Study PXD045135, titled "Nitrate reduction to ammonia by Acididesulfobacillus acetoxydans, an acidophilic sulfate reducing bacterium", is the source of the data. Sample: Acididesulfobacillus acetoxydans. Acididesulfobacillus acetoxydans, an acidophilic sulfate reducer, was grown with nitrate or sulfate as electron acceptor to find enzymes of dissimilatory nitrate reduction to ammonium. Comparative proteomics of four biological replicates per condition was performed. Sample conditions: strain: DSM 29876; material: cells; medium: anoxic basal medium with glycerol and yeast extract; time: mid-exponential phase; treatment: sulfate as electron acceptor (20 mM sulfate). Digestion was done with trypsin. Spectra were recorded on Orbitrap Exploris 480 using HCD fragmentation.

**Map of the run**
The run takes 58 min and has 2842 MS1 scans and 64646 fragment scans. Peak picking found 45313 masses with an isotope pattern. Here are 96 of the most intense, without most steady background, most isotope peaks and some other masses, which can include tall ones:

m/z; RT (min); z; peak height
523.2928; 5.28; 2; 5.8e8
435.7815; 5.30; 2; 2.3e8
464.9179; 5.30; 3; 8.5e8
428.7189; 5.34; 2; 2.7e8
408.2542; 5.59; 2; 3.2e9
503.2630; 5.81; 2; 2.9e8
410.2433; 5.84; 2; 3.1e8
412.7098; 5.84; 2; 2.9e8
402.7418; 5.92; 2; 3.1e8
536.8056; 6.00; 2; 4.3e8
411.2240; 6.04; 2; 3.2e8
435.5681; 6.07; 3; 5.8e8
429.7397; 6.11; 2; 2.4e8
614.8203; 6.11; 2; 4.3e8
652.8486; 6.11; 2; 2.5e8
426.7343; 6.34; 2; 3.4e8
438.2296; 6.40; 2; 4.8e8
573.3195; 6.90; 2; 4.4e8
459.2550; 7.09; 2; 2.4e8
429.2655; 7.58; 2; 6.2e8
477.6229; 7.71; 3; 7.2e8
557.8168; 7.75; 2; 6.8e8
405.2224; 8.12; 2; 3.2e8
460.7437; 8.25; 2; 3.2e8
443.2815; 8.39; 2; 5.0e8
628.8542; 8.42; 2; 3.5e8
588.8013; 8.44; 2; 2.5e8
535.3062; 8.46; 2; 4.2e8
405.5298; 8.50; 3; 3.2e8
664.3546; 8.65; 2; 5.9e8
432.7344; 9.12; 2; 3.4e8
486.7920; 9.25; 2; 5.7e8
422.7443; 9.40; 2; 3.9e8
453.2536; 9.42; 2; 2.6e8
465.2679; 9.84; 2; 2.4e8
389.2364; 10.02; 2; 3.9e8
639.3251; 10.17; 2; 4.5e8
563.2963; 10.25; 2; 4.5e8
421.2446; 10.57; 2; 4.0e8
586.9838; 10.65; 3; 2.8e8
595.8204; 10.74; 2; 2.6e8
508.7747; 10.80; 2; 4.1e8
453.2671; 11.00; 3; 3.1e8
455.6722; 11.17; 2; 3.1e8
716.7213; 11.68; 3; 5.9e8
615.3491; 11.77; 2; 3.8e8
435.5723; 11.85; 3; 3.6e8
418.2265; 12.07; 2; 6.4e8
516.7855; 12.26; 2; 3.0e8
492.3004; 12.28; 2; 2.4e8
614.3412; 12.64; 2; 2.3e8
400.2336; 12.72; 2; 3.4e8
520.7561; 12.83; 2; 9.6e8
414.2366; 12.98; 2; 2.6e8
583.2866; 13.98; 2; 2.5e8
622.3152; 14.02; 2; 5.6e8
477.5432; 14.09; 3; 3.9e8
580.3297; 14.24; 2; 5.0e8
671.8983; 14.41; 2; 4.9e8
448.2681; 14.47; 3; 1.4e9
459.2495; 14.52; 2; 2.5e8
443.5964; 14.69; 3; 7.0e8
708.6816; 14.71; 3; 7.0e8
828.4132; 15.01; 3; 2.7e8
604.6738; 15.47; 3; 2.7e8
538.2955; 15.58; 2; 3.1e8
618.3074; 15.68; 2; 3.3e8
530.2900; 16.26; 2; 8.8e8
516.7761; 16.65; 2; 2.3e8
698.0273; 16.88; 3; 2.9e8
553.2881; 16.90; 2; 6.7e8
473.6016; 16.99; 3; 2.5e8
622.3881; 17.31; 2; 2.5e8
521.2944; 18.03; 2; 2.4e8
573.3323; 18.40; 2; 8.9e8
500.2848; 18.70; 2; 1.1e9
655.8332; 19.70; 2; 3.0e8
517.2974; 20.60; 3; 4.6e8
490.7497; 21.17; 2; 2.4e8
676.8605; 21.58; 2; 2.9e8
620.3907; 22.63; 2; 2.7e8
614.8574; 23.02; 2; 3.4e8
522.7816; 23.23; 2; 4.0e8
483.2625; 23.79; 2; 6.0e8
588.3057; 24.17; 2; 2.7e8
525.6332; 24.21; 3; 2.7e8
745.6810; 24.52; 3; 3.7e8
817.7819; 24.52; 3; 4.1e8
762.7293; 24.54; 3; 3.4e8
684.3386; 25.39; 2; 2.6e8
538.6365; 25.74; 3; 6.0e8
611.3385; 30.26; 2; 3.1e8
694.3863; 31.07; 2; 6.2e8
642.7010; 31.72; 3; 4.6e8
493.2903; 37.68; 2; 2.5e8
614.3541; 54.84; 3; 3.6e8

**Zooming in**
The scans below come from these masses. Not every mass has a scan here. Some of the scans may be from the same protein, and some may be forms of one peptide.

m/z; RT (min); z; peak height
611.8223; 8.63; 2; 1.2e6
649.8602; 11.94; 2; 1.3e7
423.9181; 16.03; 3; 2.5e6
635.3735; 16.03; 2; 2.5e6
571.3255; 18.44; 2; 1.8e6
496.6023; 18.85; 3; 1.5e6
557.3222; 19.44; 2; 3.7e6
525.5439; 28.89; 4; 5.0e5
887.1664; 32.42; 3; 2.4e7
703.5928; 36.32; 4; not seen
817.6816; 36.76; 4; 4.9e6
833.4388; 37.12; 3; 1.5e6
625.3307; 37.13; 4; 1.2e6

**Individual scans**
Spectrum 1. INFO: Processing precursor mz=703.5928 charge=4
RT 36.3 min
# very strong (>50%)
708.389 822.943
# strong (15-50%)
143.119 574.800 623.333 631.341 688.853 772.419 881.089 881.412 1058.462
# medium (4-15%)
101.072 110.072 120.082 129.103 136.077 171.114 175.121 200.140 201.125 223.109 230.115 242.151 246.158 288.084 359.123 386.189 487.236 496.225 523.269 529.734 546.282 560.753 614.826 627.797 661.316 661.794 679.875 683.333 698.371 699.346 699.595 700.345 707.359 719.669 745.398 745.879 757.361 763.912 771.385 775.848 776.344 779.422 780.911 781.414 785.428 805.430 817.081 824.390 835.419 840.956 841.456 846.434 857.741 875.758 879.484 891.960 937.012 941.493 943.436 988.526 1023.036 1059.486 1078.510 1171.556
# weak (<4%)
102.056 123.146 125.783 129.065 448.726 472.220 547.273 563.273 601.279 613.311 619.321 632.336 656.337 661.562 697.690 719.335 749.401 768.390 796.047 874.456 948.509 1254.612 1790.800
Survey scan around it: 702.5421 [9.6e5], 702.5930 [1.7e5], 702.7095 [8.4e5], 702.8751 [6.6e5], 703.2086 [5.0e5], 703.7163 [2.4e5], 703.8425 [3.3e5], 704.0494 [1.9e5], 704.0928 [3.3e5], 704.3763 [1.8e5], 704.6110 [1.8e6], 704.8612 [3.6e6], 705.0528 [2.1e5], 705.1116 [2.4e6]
Annotation: 175.121 = y1 +R, 546.282 = y10²⁺, 574.800 = y11²⁺ +G, 631.341 = y12²⁺ +I, 688.853 = y13²⁺ +D, 745.398 = y14²⁺ +L, 780.911 = y15²⁺ +A, 846.434 = y16²⁺ +M, 1078.510 = y20²⁺, 719.335 = y20³⁺, 824.390 = y23³⁺ +SDI, 881.089 = y25³⁺ +AV, 171.114 = b2 +AV, 242.151 = b3 +A, 143.119 = a2, 699.346 = precursor-NH3⁴⁺, 102.056 = imm E, 120.082 = imm F, 699.595 = precursor-NH3⁴⁺ isotope, 781.414 = y15²⁺ isotope
Peptide call: AVAVSDIPAEEMALDIGPASAERFASR plus a calcium ion in place of two protons (+37.947 Da), site not determined (0.40)
Protein: Phosphoglycerate kinase (pgk, A0A8S0WDY2), if the peptide is right

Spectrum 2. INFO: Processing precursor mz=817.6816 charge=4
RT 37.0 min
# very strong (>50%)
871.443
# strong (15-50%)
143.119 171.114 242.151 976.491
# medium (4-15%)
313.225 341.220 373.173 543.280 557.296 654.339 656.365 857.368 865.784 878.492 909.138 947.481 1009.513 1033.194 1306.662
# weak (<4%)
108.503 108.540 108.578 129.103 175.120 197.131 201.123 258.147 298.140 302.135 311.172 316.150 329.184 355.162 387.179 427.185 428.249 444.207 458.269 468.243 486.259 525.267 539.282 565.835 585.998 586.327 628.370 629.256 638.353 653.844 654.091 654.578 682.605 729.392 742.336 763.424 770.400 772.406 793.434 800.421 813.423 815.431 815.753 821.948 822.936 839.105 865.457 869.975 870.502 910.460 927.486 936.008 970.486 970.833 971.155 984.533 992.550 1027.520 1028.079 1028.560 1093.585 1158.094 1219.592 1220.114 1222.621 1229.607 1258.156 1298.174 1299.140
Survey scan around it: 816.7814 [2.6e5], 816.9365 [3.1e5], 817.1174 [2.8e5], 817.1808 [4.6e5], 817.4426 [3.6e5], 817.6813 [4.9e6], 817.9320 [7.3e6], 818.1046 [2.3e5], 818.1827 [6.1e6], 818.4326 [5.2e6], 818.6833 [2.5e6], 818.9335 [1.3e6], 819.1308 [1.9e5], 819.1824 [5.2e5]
Annotation: 175.120 = y1 +R, 565.835 = y10²⁺, 793.434 = y15²⁺, 821.948 = y16²⁺ +G, 878.492 = y17²⁺ +I, 585.998 = y17³⁺, 936.008 = y18²⁺ +D, 992.550 = y19²⁺ +L, 1028.079 = y20²⁺ +A, 1093.585 = y21²⁺ +M, 729.392 = y21³⁺, 1158.094 = y22²⁺ +E, 772.406 = y22³⁺, 1222.621 = y23²⁺ +E, 815.431 = y23³⁺, 1258.156 = y24²⁺ +A, 839.105 = y24³⁺, 1306.662 = y25²⁺ +P, 871.443 = y25³⁺, 909.138 = y26³⁺ +I, 947.481 = y27³⁺ +D, 976.491 = y28³⁺ +S, 1009.513 = y29³⁺ +V, 1033.194 = y30³⁺ +A, 171.114 = b2 +AV, 242.151 = b3 +A, 341.220 = b4 +V, 428.249 = b5 +S, 543.280 = b6 +D, 656.365 = b7 +I, 869.975 = y17-NH3²⁺, 927.486 = y18-NH3²⁺, 1298.174 = y25-NH3²⁺, 525.267 = b6-H2O, 638.353 = b7-H2O, 143.119 = a2, 313.225 = a4, 628.370 = a7, 813.423 = precursor-NH3⁴⁺, 258.147 = int. AVS, 298.140 = int. PAE, 302.135 = int. VSD, 316.150 = int. SDI, 373.173 = int. AVSD, 427.185 = int. PAEE, 586.327 = y17³⁺ isotope
Peptide call: AVAVSDIPAEEMALDIGPASAERFASRVAPAR (0.99)
Protein: Phosphoglycerate kinase (pgk, A0A8S0WDY2)

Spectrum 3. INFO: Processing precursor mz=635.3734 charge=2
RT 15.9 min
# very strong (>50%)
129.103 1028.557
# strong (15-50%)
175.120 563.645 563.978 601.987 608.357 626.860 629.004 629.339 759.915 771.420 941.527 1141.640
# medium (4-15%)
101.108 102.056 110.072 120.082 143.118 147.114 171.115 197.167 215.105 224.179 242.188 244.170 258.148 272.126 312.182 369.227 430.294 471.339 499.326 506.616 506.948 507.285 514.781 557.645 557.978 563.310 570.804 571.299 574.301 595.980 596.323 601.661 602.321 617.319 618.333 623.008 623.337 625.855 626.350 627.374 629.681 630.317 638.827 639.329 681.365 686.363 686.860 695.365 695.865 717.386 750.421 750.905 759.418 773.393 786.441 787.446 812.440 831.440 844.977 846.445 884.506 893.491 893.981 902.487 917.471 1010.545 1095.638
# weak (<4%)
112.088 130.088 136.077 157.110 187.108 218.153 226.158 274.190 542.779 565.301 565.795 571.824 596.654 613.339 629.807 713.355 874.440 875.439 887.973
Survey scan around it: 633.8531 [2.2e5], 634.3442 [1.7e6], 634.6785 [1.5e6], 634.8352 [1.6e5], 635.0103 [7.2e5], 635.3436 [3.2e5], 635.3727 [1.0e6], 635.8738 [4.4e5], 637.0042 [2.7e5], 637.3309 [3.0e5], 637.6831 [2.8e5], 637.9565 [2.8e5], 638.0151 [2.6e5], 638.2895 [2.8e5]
Annotation: 175.120 = y1 +R, 608.357 = y5, 771.420 = y6 +Y, 884.506 = y7 +L, 941.527 = y8 +G, 1028.557 = y9 +S, 514.781 = y9²⁺, 1141.640 = y10 +L, 242.188 = b2 +KL, 499.326 = b5 +SGL, 1095.638 = b10, 157.110 = y1-H2O, 1010.545 = y9-H2O, 224.179 = b2-H2O, 101.108 = a1, 626.860 = precursor-NH3²⁺, 258.148 = int. LSG, 112.088 = imm R-NH3, 120.082 = imm F, 136.077 = imm Y
Peptide call: KLSGLYGTFKR (0.99)
Protein: Mitochondrial-processing peptidase subunit beta (DEACI_0968, A0A8S0W9E5)

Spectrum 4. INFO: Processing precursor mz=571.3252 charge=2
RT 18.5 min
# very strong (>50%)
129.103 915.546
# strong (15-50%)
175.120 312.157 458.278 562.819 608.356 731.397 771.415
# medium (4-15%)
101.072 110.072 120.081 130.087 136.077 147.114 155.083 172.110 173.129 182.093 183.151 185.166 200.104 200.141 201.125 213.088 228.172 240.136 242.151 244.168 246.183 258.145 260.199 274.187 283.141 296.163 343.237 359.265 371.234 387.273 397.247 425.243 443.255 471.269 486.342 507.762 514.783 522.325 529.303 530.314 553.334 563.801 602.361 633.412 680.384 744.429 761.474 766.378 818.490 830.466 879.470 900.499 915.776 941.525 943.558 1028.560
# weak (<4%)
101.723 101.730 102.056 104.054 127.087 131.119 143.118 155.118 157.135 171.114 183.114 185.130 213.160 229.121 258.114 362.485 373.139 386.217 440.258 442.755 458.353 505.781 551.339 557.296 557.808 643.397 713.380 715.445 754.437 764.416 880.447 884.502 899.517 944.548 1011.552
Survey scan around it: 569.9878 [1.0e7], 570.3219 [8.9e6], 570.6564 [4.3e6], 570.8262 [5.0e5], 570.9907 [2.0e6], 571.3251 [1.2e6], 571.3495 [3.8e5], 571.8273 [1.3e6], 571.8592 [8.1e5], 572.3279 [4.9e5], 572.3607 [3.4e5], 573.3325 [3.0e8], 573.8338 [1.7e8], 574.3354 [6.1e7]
Against scan 3, the neutral mass is about 128.10 Da lighter. Recurring here: that scan's y1, y5, y6, y7, y8, y9 and y9²⁺. Shifted by that mass: scan 3's b5 to 371.234 (b4 here).
Annotation: 175.120 = y1 +R, 551.339 = y4 +TFK, 608.356 = y5 +G, 771.415 = y6 +Y, 386.217 = y6²⁺, 884.502 = y7 +L, 442.755 = y7²⁺, 941.525 = y8 +G, 471.269 = y8²⁺, 1028.560 = y9 +S, 514.783 = y9²⁺, 201.125 = b2 +LS, 258.145 = b3 +G, 371.234 = b4 +L, 296.163 = y5-NH3²⁺, 1011.552 = y9-NH3, 505.781 = y9-H2O²⁺, 183.114 = b2-H2O, 240.136 = b3-H2O, 173.129 = a2, 343.237 = a4, 562.819 = precursor-NH3²⁺, 120.081 = imm F, 136.077 = imm Y
Peptide call: LSGLYGTFKR (0.99)
Protein: Mitochondrial-processing peptidase subunit beta (DEACI_0968, A0A8S0W9E5)
Another precursor seems to contribute: VKPGQFVIVR [z=2] - 228.172 = b2, 274.187 = y2, 387.273 = y3, 486.342 = y4, 633.412 = y5, 761.474 = y6, 818.490 = y7, 915.546 = y8

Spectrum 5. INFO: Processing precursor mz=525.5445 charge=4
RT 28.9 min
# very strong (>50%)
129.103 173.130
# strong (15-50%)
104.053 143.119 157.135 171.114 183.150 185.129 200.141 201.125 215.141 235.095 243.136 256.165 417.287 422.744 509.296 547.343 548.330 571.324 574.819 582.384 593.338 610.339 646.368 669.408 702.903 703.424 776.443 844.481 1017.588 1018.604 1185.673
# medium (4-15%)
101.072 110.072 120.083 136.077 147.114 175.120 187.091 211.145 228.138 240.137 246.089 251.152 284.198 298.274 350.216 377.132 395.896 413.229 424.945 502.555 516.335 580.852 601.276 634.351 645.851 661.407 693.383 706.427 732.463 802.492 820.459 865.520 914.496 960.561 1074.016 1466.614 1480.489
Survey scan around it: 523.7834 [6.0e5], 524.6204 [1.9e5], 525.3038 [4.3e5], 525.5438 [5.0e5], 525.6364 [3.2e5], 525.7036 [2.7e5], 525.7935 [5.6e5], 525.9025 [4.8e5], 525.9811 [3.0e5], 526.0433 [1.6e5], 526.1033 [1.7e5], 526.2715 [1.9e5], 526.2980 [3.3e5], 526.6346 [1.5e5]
Annotation: 147.114 = y1 +K, 417.287 = y4 +AKA, 548.330 = y5 +M, 661.407 = y6 +L, 776.443 = y7 +D, 1185.673 = y11, 593.338 = y11²⁺, 395.896 = y11³⁺, 201.125 = b2 +SL, 914.496 = b8, 129.103 = y1-H2O, 200.141 = y2-H2O, 634.351 = y12-NH3²⁺, 820.459 = y15-NH3²⁺, 173.130 = a2, 101.072 = imm Q, 104.053 = imm M
Peptide call: SLLEEDKVPLAQDLMAKAK (0.90)
Protein: Phosphoglycerate kinase (pgk, A0A8S0WDY2)

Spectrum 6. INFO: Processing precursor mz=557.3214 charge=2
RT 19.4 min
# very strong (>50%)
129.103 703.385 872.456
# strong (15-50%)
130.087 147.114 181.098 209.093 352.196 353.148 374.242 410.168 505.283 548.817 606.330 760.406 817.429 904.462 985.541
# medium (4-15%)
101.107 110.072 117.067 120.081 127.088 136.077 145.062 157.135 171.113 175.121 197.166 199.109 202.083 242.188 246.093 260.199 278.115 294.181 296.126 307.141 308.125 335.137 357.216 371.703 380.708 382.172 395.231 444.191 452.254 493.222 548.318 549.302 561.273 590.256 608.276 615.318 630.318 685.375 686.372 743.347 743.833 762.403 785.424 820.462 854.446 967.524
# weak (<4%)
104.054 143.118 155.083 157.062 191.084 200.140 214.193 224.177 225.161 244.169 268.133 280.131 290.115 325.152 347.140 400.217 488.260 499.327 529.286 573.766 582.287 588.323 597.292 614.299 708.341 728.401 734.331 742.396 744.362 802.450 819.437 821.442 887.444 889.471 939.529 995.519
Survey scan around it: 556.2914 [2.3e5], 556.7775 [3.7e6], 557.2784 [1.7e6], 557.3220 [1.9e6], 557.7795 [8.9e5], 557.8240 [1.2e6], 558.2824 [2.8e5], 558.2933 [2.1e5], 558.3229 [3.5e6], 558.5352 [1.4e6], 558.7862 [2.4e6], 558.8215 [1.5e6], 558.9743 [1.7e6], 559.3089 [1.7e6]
Relative to scan 3, this peptide measures about 156.10 Da lighter. Shared peaks include scan 3's b2 and b5. Moved by the same mass: that scan's y5 to 452.254 (y4 here), y6 to 615.318 (y5 here), y7 to 728.401 (y6 here), y8 to 785.424 (y7 here), y9 to 872.456 (y8 here).
Annotation: 147.114 = y1 +K, 294.181 = y2 +F, 395.231 = y3 +T, 452.254 = y4 +G, 615.318 = y5 +Y, 728.401 = y6 +L, 785.424 = y7 +G, 872.456 = y8 +S, 985.541 = y9 +L, 242.188 = b2 +KL, 499.327 = b5 +SGL, 820.462 = b8 +YGT, 967.524 = b9 +F, 129.103 = y1-H2O, 130.087 = y1-NH3, 854.446 = y8-H2O, 224.177 = b2-H2O, 225.161 = b2-NH3, 802.450 = b8-H2O, 101.107 = a1, 214.193 = a2, 939.529 = a9, 548.318 = precursor-H2O²⁺, 120.081 = imm F, 136.077 = imm Y
Peptide call: KLSGLYGTFK (0.99)
Protein: Mitochondrial-processing peptidase subunit beta (DEACI_0968, A0A8S0W9E5)

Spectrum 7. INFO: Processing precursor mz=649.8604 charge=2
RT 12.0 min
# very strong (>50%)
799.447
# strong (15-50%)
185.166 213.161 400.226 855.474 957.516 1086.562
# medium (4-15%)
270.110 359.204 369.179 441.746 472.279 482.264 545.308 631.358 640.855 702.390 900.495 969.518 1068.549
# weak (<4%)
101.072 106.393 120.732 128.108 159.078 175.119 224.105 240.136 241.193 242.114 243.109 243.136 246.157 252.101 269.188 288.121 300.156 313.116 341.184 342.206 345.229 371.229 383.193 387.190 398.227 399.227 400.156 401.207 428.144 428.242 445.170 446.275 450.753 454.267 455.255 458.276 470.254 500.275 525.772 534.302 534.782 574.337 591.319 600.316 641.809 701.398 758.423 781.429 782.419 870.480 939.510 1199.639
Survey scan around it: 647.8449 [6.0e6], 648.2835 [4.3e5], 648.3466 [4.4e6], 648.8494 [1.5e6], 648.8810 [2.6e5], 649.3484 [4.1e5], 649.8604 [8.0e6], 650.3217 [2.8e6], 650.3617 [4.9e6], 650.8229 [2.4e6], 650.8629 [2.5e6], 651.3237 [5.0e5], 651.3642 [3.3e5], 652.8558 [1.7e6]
Annotation: 175.119 = y1 +R, 246.157 = y2 +A, 345.229 = y3 +V, 446.275 = y4 +T, 574.337 = y5 +Q, 631.358 = y6 +G, 702.390 = y7 +A, 799.447 = y8 +P, 400.226 = y8²⁺, 900.495 = y9 +T, 450.753 = y9²⁺, 957.516 = y10 +G, 1086.562 = y11 +E, 1199.639 = y12 +L, 600.316 = y12²⁺, 213.161 = b2 +VL, 342.206 = b3 +E, 399.227 = b4 +G, 500.275 = b5 +T, 781.429 = y8-H2O, 782.419 = y8-NH3, 441.746 = y9-H2O²⁺, 939.510 = y10-H2O, 470.254 = y10-H2O²⁺, 1068.549 = y11-H2O, 534.782 = y11-H2O²⁺, 591.319 = y12-H2O²⁺, 482.264 = b5-H2O, 185.166 = a2, 371.229 = a4, 472.279 = a5, 640.855 = precursor-H2O²⁺, 159.078 = int. GT, 243.136 = int. LE, 270.110 = int. EGT-H2O, 288.121 = int. EGT, 300.156 = int. LEG, 401.207 = int. LEGT, 101.072 = imm Q
Peptide call: VLEGTPAGQTVAR (0.99)
Protein: Mitochondrial-processing peptidase subunit beta (DEACI_0968, A0A8S0W9E5)
Another precursor seems to contribute: DSQNPGGVSVPSR [z=2] - 359.204 = y3, 445.170 = b4, 458.276 = y4, 545.308 = y5, 701.398 = y7, 758.423 = y8, 855.474 = y9, 969.518 = y10

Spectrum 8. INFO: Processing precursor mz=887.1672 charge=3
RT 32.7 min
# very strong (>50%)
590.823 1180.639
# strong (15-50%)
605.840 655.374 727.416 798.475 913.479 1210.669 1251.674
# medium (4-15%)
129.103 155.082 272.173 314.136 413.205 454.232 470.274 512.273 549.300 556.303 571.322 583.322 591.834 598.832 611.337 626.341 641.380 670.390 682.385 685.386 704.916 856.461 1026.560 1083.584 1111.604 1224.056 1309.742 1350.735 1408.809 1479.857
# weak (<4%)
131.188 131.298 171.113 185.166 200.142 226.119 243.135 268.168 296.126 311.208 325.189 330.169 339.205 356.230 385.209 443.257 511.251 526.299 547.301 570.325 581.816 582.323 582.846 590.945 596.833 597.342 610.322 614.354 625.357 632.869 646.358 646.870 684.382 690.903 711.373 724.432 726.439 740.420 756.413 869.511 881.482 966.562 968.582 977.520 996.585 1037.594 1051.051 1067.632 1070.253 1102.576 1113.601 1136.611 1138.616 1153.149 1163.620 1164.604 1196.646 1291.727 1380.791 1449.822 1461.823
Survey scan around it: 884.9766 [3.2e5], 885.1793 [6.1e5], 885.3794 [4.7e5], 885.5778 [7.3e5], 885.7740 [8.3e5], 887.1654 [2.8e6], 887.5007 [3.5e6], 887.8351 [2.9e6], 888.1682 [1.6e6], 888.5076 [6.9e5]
Annotation: 272.173 = y2 +PR, 470.274 = y4 +PT, 571.322 = y5 +T, 670.390 = y6 +V, 727.416 = y7 +G, 856.461 = y8 +E, 913.479 = y9 +G, 1026.560 = y10 +L, 1083.584 = y11 +G, 1180.639 = y12 +P, 590.823 = y12²⁺, 1251.674 = y13 +A, 626.341 = y13²⁺, 1350.735 = y14 +V, 1449.822 = y15 +V, 200.142 = b2 +AK, 356.230 = b4 +GV, 443.257 = b5 +S, 685.386 = b7 +LE, 798.475 = b8 +L, 996.585 = b10 +PT, 1111.604 = b11 +D, 556.303 = b11²⁺, 1210.669 = b12 +V, 605.840 = b12²⁺, 1309.742 = b13 +V, 655.374 = b13²⁺, 1408.809 = b14 +V, 704.916 = b14²⁺, 1479.857 = b15 +A, 740.420 = b15²⁺, 1163.620 = y12-NH3, 581.816 = y12-H2O²⁺, 339.205 = b4-NH3, 547.301 = b11-H2O²⁺, 596.833 = b12-H2O²⁺, 1291.727 = b13-H2O, 1461.823 = b15-H2O, 968.582 = a10, 881.482 = precursor-NH3³⁺, 155.082 = int. PG, 171.113 = int. VA, 226.119 = int. APG, 243.135 = int. LE, 268.168 = int. VAP, 296.126 = int. PTD-H2O, 314.136 = int. PTD, 325.189 = int. VAPG, 330.169 = int. SLE, 413.205 = int. PTDV, 454.232 = int. PGLGE, 511.251 = int. PGLGEG, 512.273 = int. PTDVV, 582.323 = y12-H2O²⁺ isotope
Peptide call: AKGVSLELPTDVVVAPGLGEGVTPTPR (0.99)
Protein: Phosphoglycerate kinase (pgk, A0A8S0WDY2)

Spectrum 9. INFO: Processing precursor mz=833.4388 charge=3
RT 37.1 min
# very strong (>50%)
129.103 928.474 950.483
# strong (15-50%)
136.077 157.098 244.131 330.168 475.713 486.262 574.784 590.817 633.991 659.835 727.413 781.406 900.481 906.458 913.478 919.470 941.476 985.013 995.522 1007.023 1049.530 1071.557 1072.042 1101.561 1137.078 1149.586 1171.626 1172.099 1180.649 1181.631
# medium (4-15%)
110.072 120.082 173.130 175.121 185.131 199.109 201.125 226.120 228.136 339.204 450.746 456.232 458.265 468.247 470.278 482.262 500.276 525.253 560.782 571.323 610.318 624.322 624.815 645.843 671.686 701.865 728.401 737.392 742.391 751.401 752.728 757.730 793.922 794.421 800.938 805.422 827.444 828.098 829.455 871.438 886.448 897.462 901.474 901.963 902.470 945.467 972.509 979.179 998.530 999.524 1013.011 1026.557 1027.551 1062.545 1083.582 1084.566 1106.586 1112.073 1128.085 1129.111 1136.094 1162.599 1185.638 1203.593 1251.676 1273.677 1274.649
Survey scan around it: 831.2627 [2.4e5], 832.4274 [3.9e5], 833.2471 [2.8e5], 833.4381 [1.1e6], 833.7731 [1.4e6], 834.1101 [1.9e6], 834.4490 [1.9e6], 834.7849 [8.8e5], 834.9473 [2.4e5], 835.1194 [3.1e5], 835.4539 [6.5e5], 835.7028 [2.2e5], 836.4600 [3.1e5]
Relative to scan 8, this peptide measures about 161.19 Da lighter. The peaks in common include that scan's y5, y7, y9, y10, y11, y12, y12²⁺ and y13.
Annotation: 175.121 = y1 +R, 470.278 = y4 +PTP, 571.323 = y5 +T, 727.413 = y7 +GV, 913.478 = y9 +GE, 1026.557 = y10 +L, 1083.582 = y11 +G, 1180.649 = y12 +P, 590.817 = y12²⁺, 1251.676 = y13 +A, 901.963 = y18²⁺, 950.483 = y19²⁺ +P, 1007.023 = y20²⁺ +L, 1071.557 = y21²⁺ +E, 1128.085 = y22²⁺ +L, 1171.626 = y23²⁺ +S, 781.406 = y23³⁺, 157.098 = b2 +GV, 244.131 = b3 +S, 486.262 = b5 +LE, 1162.599 = y12-H2O, 941.476 = y19-H2O²⁺, 998.530 = y20-NH3²⁺, 1062.545 = y21-H2O²⁺, 226.120 = b3-H2O, 339.204 = b4-H2O, 468.247 = b5-H2O, 129.103 = a2, 458.265 = a5, 827.444 = precursor-H2O³⁺, 228.136 = int. GLG, 330.168 = int. SLE, 902.470 = y18²⁺ isotope
Peptide call: GVSLELPTDVVVAPGLGEGVTPTPR, carrying a potassium ion in place of a proton (+37.956 Da) at an undetermined site (0.90)
Protein: Phosphoglycerate kinase (pgk, A0A8S0WDY2)

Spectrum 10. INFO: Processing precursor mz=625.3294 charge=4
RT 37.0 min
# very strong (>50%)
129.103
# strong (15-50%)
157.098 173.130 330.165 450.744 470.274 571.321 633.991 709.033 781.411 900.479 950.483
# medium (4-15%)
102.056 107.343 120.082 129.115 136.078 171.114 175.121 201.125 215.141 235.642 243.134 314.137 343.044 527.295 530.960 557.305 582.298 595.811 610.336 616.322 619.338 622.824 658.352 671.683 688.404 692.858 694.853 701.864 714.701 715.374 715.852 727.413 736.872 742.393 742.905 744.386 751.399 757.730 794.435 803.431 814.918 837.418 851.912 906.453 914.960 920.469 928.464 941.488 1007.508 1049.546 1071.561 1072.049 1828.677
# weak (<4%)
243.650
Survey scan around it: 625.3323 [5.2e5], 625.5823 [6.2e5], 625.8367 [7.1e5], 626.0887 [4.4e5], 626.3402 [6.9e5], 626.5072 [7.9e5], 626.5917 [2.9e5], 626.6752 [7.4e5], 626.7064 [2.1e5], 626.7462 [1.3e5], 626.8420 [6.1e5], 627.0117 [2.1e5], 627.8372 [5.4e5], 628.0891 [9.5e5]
Annotation: 175.121 = y1 +R, 470.274 = y4 +PTP, 235.642 = y4²⁺, 571.321 = y5 +T, 727.413 = y7 +GV, 694.853 = y14²⁺, 744.386 = y15²⁺ +V, 950.483 = y19²⁺, 1071.561 = y21²⁺ +EL, 157.098 = b2 +GV, 941.488 = y19-H2O²⁺, 129.103 = a2, 314.137 = int. PTD, 330.165 = int. SLE, 102.056 = imm E, 129.115 = imm R
Peptide call: GVSLELPTDVVVAPGLGEGVTPTPR + a calcium ion in place of two protons (+37.947 Da) (site open) (0.40)
Protein: Phosphoglycerate kinase (pgk, A0A8S0WDY2), if the peptide is right

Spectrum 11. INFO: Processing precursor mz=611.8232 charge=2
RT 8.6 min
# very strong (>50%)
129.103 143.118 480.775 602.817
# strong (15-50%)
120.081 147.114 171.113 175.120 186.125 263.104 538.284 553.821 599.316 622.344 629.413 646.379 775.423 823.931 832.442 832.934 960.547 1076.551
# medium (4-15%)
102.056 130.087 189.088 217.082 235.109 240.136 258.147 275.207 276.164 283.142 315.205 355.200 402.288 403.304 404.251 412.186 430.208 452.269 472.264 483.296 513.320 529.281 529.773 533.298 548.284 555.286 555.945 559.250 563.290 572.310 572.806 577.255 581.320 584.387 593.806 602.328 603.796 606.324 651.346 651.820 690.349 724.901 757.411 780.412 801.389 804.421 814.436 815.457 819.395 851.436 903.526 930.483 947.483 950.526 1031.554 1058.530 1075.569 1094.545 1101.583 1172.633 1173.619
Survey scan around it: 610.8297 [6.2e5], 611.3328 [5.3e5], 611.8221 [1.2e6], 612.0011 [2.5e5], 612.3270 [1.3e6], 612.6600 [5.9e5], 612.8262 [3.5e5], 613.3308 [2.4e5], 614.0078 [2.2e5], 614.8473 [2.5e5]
Annotation: 147.114 = y1 +K, 404.251 = y3 +KE, 533.298 = y4 +E, 646.379 = y5 +L, 775.423 = y6 +E, 903.526 = y7 +K, 452.269 = y7²⁺, 960.547 = y8 +G, 480.775 = y8²⁺, 1075.569 = y9 +D, 538.284 = y9²⁺, 263.104 = b2 +FD, 577.255 = b5 +GKE, 690.349 = b6 +L, 819.395 = b7 +E, 947.483 = b8 +K, 1076.551 = b9 +E, 129.103 = y1-H2O, 130.087 = y1-NH3, 258.147 = y2-H2O, 757.411 = y6-H2O, 472.264 = y8-NH3²⁺, 529.281 = y9-H2O²⁺, 529.773 = y9-NH3²⁺, 430.208 = b4-H2O, 559.250 = b5-H2O, 801.389 = b7-H2O, 1058.530 = b9-H2O, 235.109 = a2, 602.817 = precursor-H2O²⁺, 186.125 = int. GK, 102.056 = imm E, 120.081 = imm F
Peptide call: FDGKELEKEK (0.99)
Protein: Mitochondrial-processing peptidase subunit beta (DEACI_0968, A0A8S0W9E5)

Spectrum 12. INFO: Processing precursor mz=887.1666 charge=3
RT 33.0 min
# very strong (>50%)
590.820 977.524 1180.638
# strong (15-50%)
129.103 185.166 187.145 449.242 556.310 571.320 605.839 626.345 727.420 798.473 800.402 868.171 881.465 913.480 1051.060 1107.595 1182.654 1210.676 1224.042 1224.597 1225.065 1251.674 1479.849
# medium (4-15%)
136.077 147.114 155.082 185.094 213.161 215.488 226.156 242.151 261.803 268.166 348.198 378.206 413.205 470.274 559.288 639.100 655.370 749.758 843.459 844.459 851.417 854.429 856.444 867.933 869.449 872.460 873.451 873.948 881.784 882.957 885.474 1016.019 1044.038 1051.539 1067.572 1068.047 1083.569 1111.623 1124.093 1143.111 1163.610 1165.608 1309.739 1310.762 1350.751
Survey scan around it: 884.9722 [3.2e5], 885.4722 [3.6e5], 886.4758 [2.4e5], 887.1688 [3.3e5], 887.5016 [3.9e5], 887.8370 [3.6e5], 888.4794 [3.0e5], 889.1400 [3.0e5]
The same precursor as scan 8 and at about the same time. The peaks in common include that scan's y8, y9, y11, y12, y12²⁺, y13, y13²⁺ and y14.
Annotation: 470.274 = y4, 571.320 = y5 +T, 727.420 = y7 +GV, 856.444 = y8 +E, 913.480 = y9 +G, 1083.569 = y11 +GL, 1180.638 = y12 +P, 590.820 = y12²⁺, 1251.674 = y13 +A, 626.345 = y13²⁺, 1350.751 = y14 +V, 798.473 = b8, 556.310 = b11²⁺ +PTD, 1210.676 = b12 +V, 605.839 = b12²⁺, 1309.739 = b13 +V, 655.370 = b13²⁺, 1479.849 = b15 +VA, 1163.610 = y12-NH3, 1044.038 = y21-NH3²⁺, 268.166 = int. VAP, 413.205 = int. PTDV
Peptide call: AKGVSLELPTDVVVAPGLGEGVTPTPR (0.90)
Protein: Phosphoglycerate kinase (pgk, A0A8S0WDY2)

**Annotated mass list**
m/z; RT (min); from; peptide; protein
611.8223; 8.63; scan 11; FDGKELEKEK; Mitochondrial-processing peptidase subunit beta (A0A8S0W9E5)
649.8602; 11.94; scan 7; VLEGTPAGQTVAR; Mitochondrial-processing peptidase subunit beta (A0A8S0W9E5)
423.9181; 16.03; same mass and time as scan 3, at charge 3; KLSGLYGTFKR; Mitochondrial-processing peptidase subunit beta (A0A8S0W9E5)
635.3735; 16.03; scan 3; KLSGLYGTFKR; Mitochondrial-processing peptidase subunit beta (A0A8S0W9E5)
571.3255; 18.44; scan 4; LSGLYGTFKR; Mitochondrial-processing peptidase subunit beta (A0A8S0W9E5)
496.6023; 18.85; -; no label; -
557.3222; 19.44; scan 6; KLSGLYGTFK; Mitochondrial-processing peptidase subunit beta (A0A8S0W9E5)
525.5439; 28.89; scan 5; SLLEEDKVPLAQDLMAKAK; pgk
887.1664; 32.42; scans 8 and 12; AKGVSLELPTDVVVAPGLGEGVTPTPR; pgk
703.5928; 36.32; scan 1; AVAVSDIPAEEMALDIGPASAERFASR, carrying a calcium ion in place of two protons (+37.947 Da) at an undetermined site (only a guess); pgk, if the peptide is right
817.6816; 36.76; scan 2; AVAVSDIPAEEMALDIGPASAERFASRVAPAR; pgk
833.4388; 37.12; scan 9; GVSLELPTDVVVAPGLGEGVTPTPR + a potassium ion in place of a proton (+37.956 Da) (site open); pgk
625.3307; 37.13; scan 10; GVSLELPTDVVVAPGLGEGVTPTPR plus a calcium ion in place of two protons (+37.947 Da), site not determined (only a guess); pgk, if the peptide is right

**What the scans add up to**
- Scans 2, 5, 8, 9 and 12: 4 peptides of Phosphoglycerate kinase (pgk, A0A8S0WDY2). These scans cover residues 237-314 of its 397 residues. Scans 1 and 10 may belong here too.
- Scans 3, 4, 6, 7 and 11: 5 peptides of Mitochondrial-processing peptidase subunit beta (DEACI_0968, A0A8S0W9E5). These scans cover residues 111-120, 200-210 and 215-227 of its 422 residues.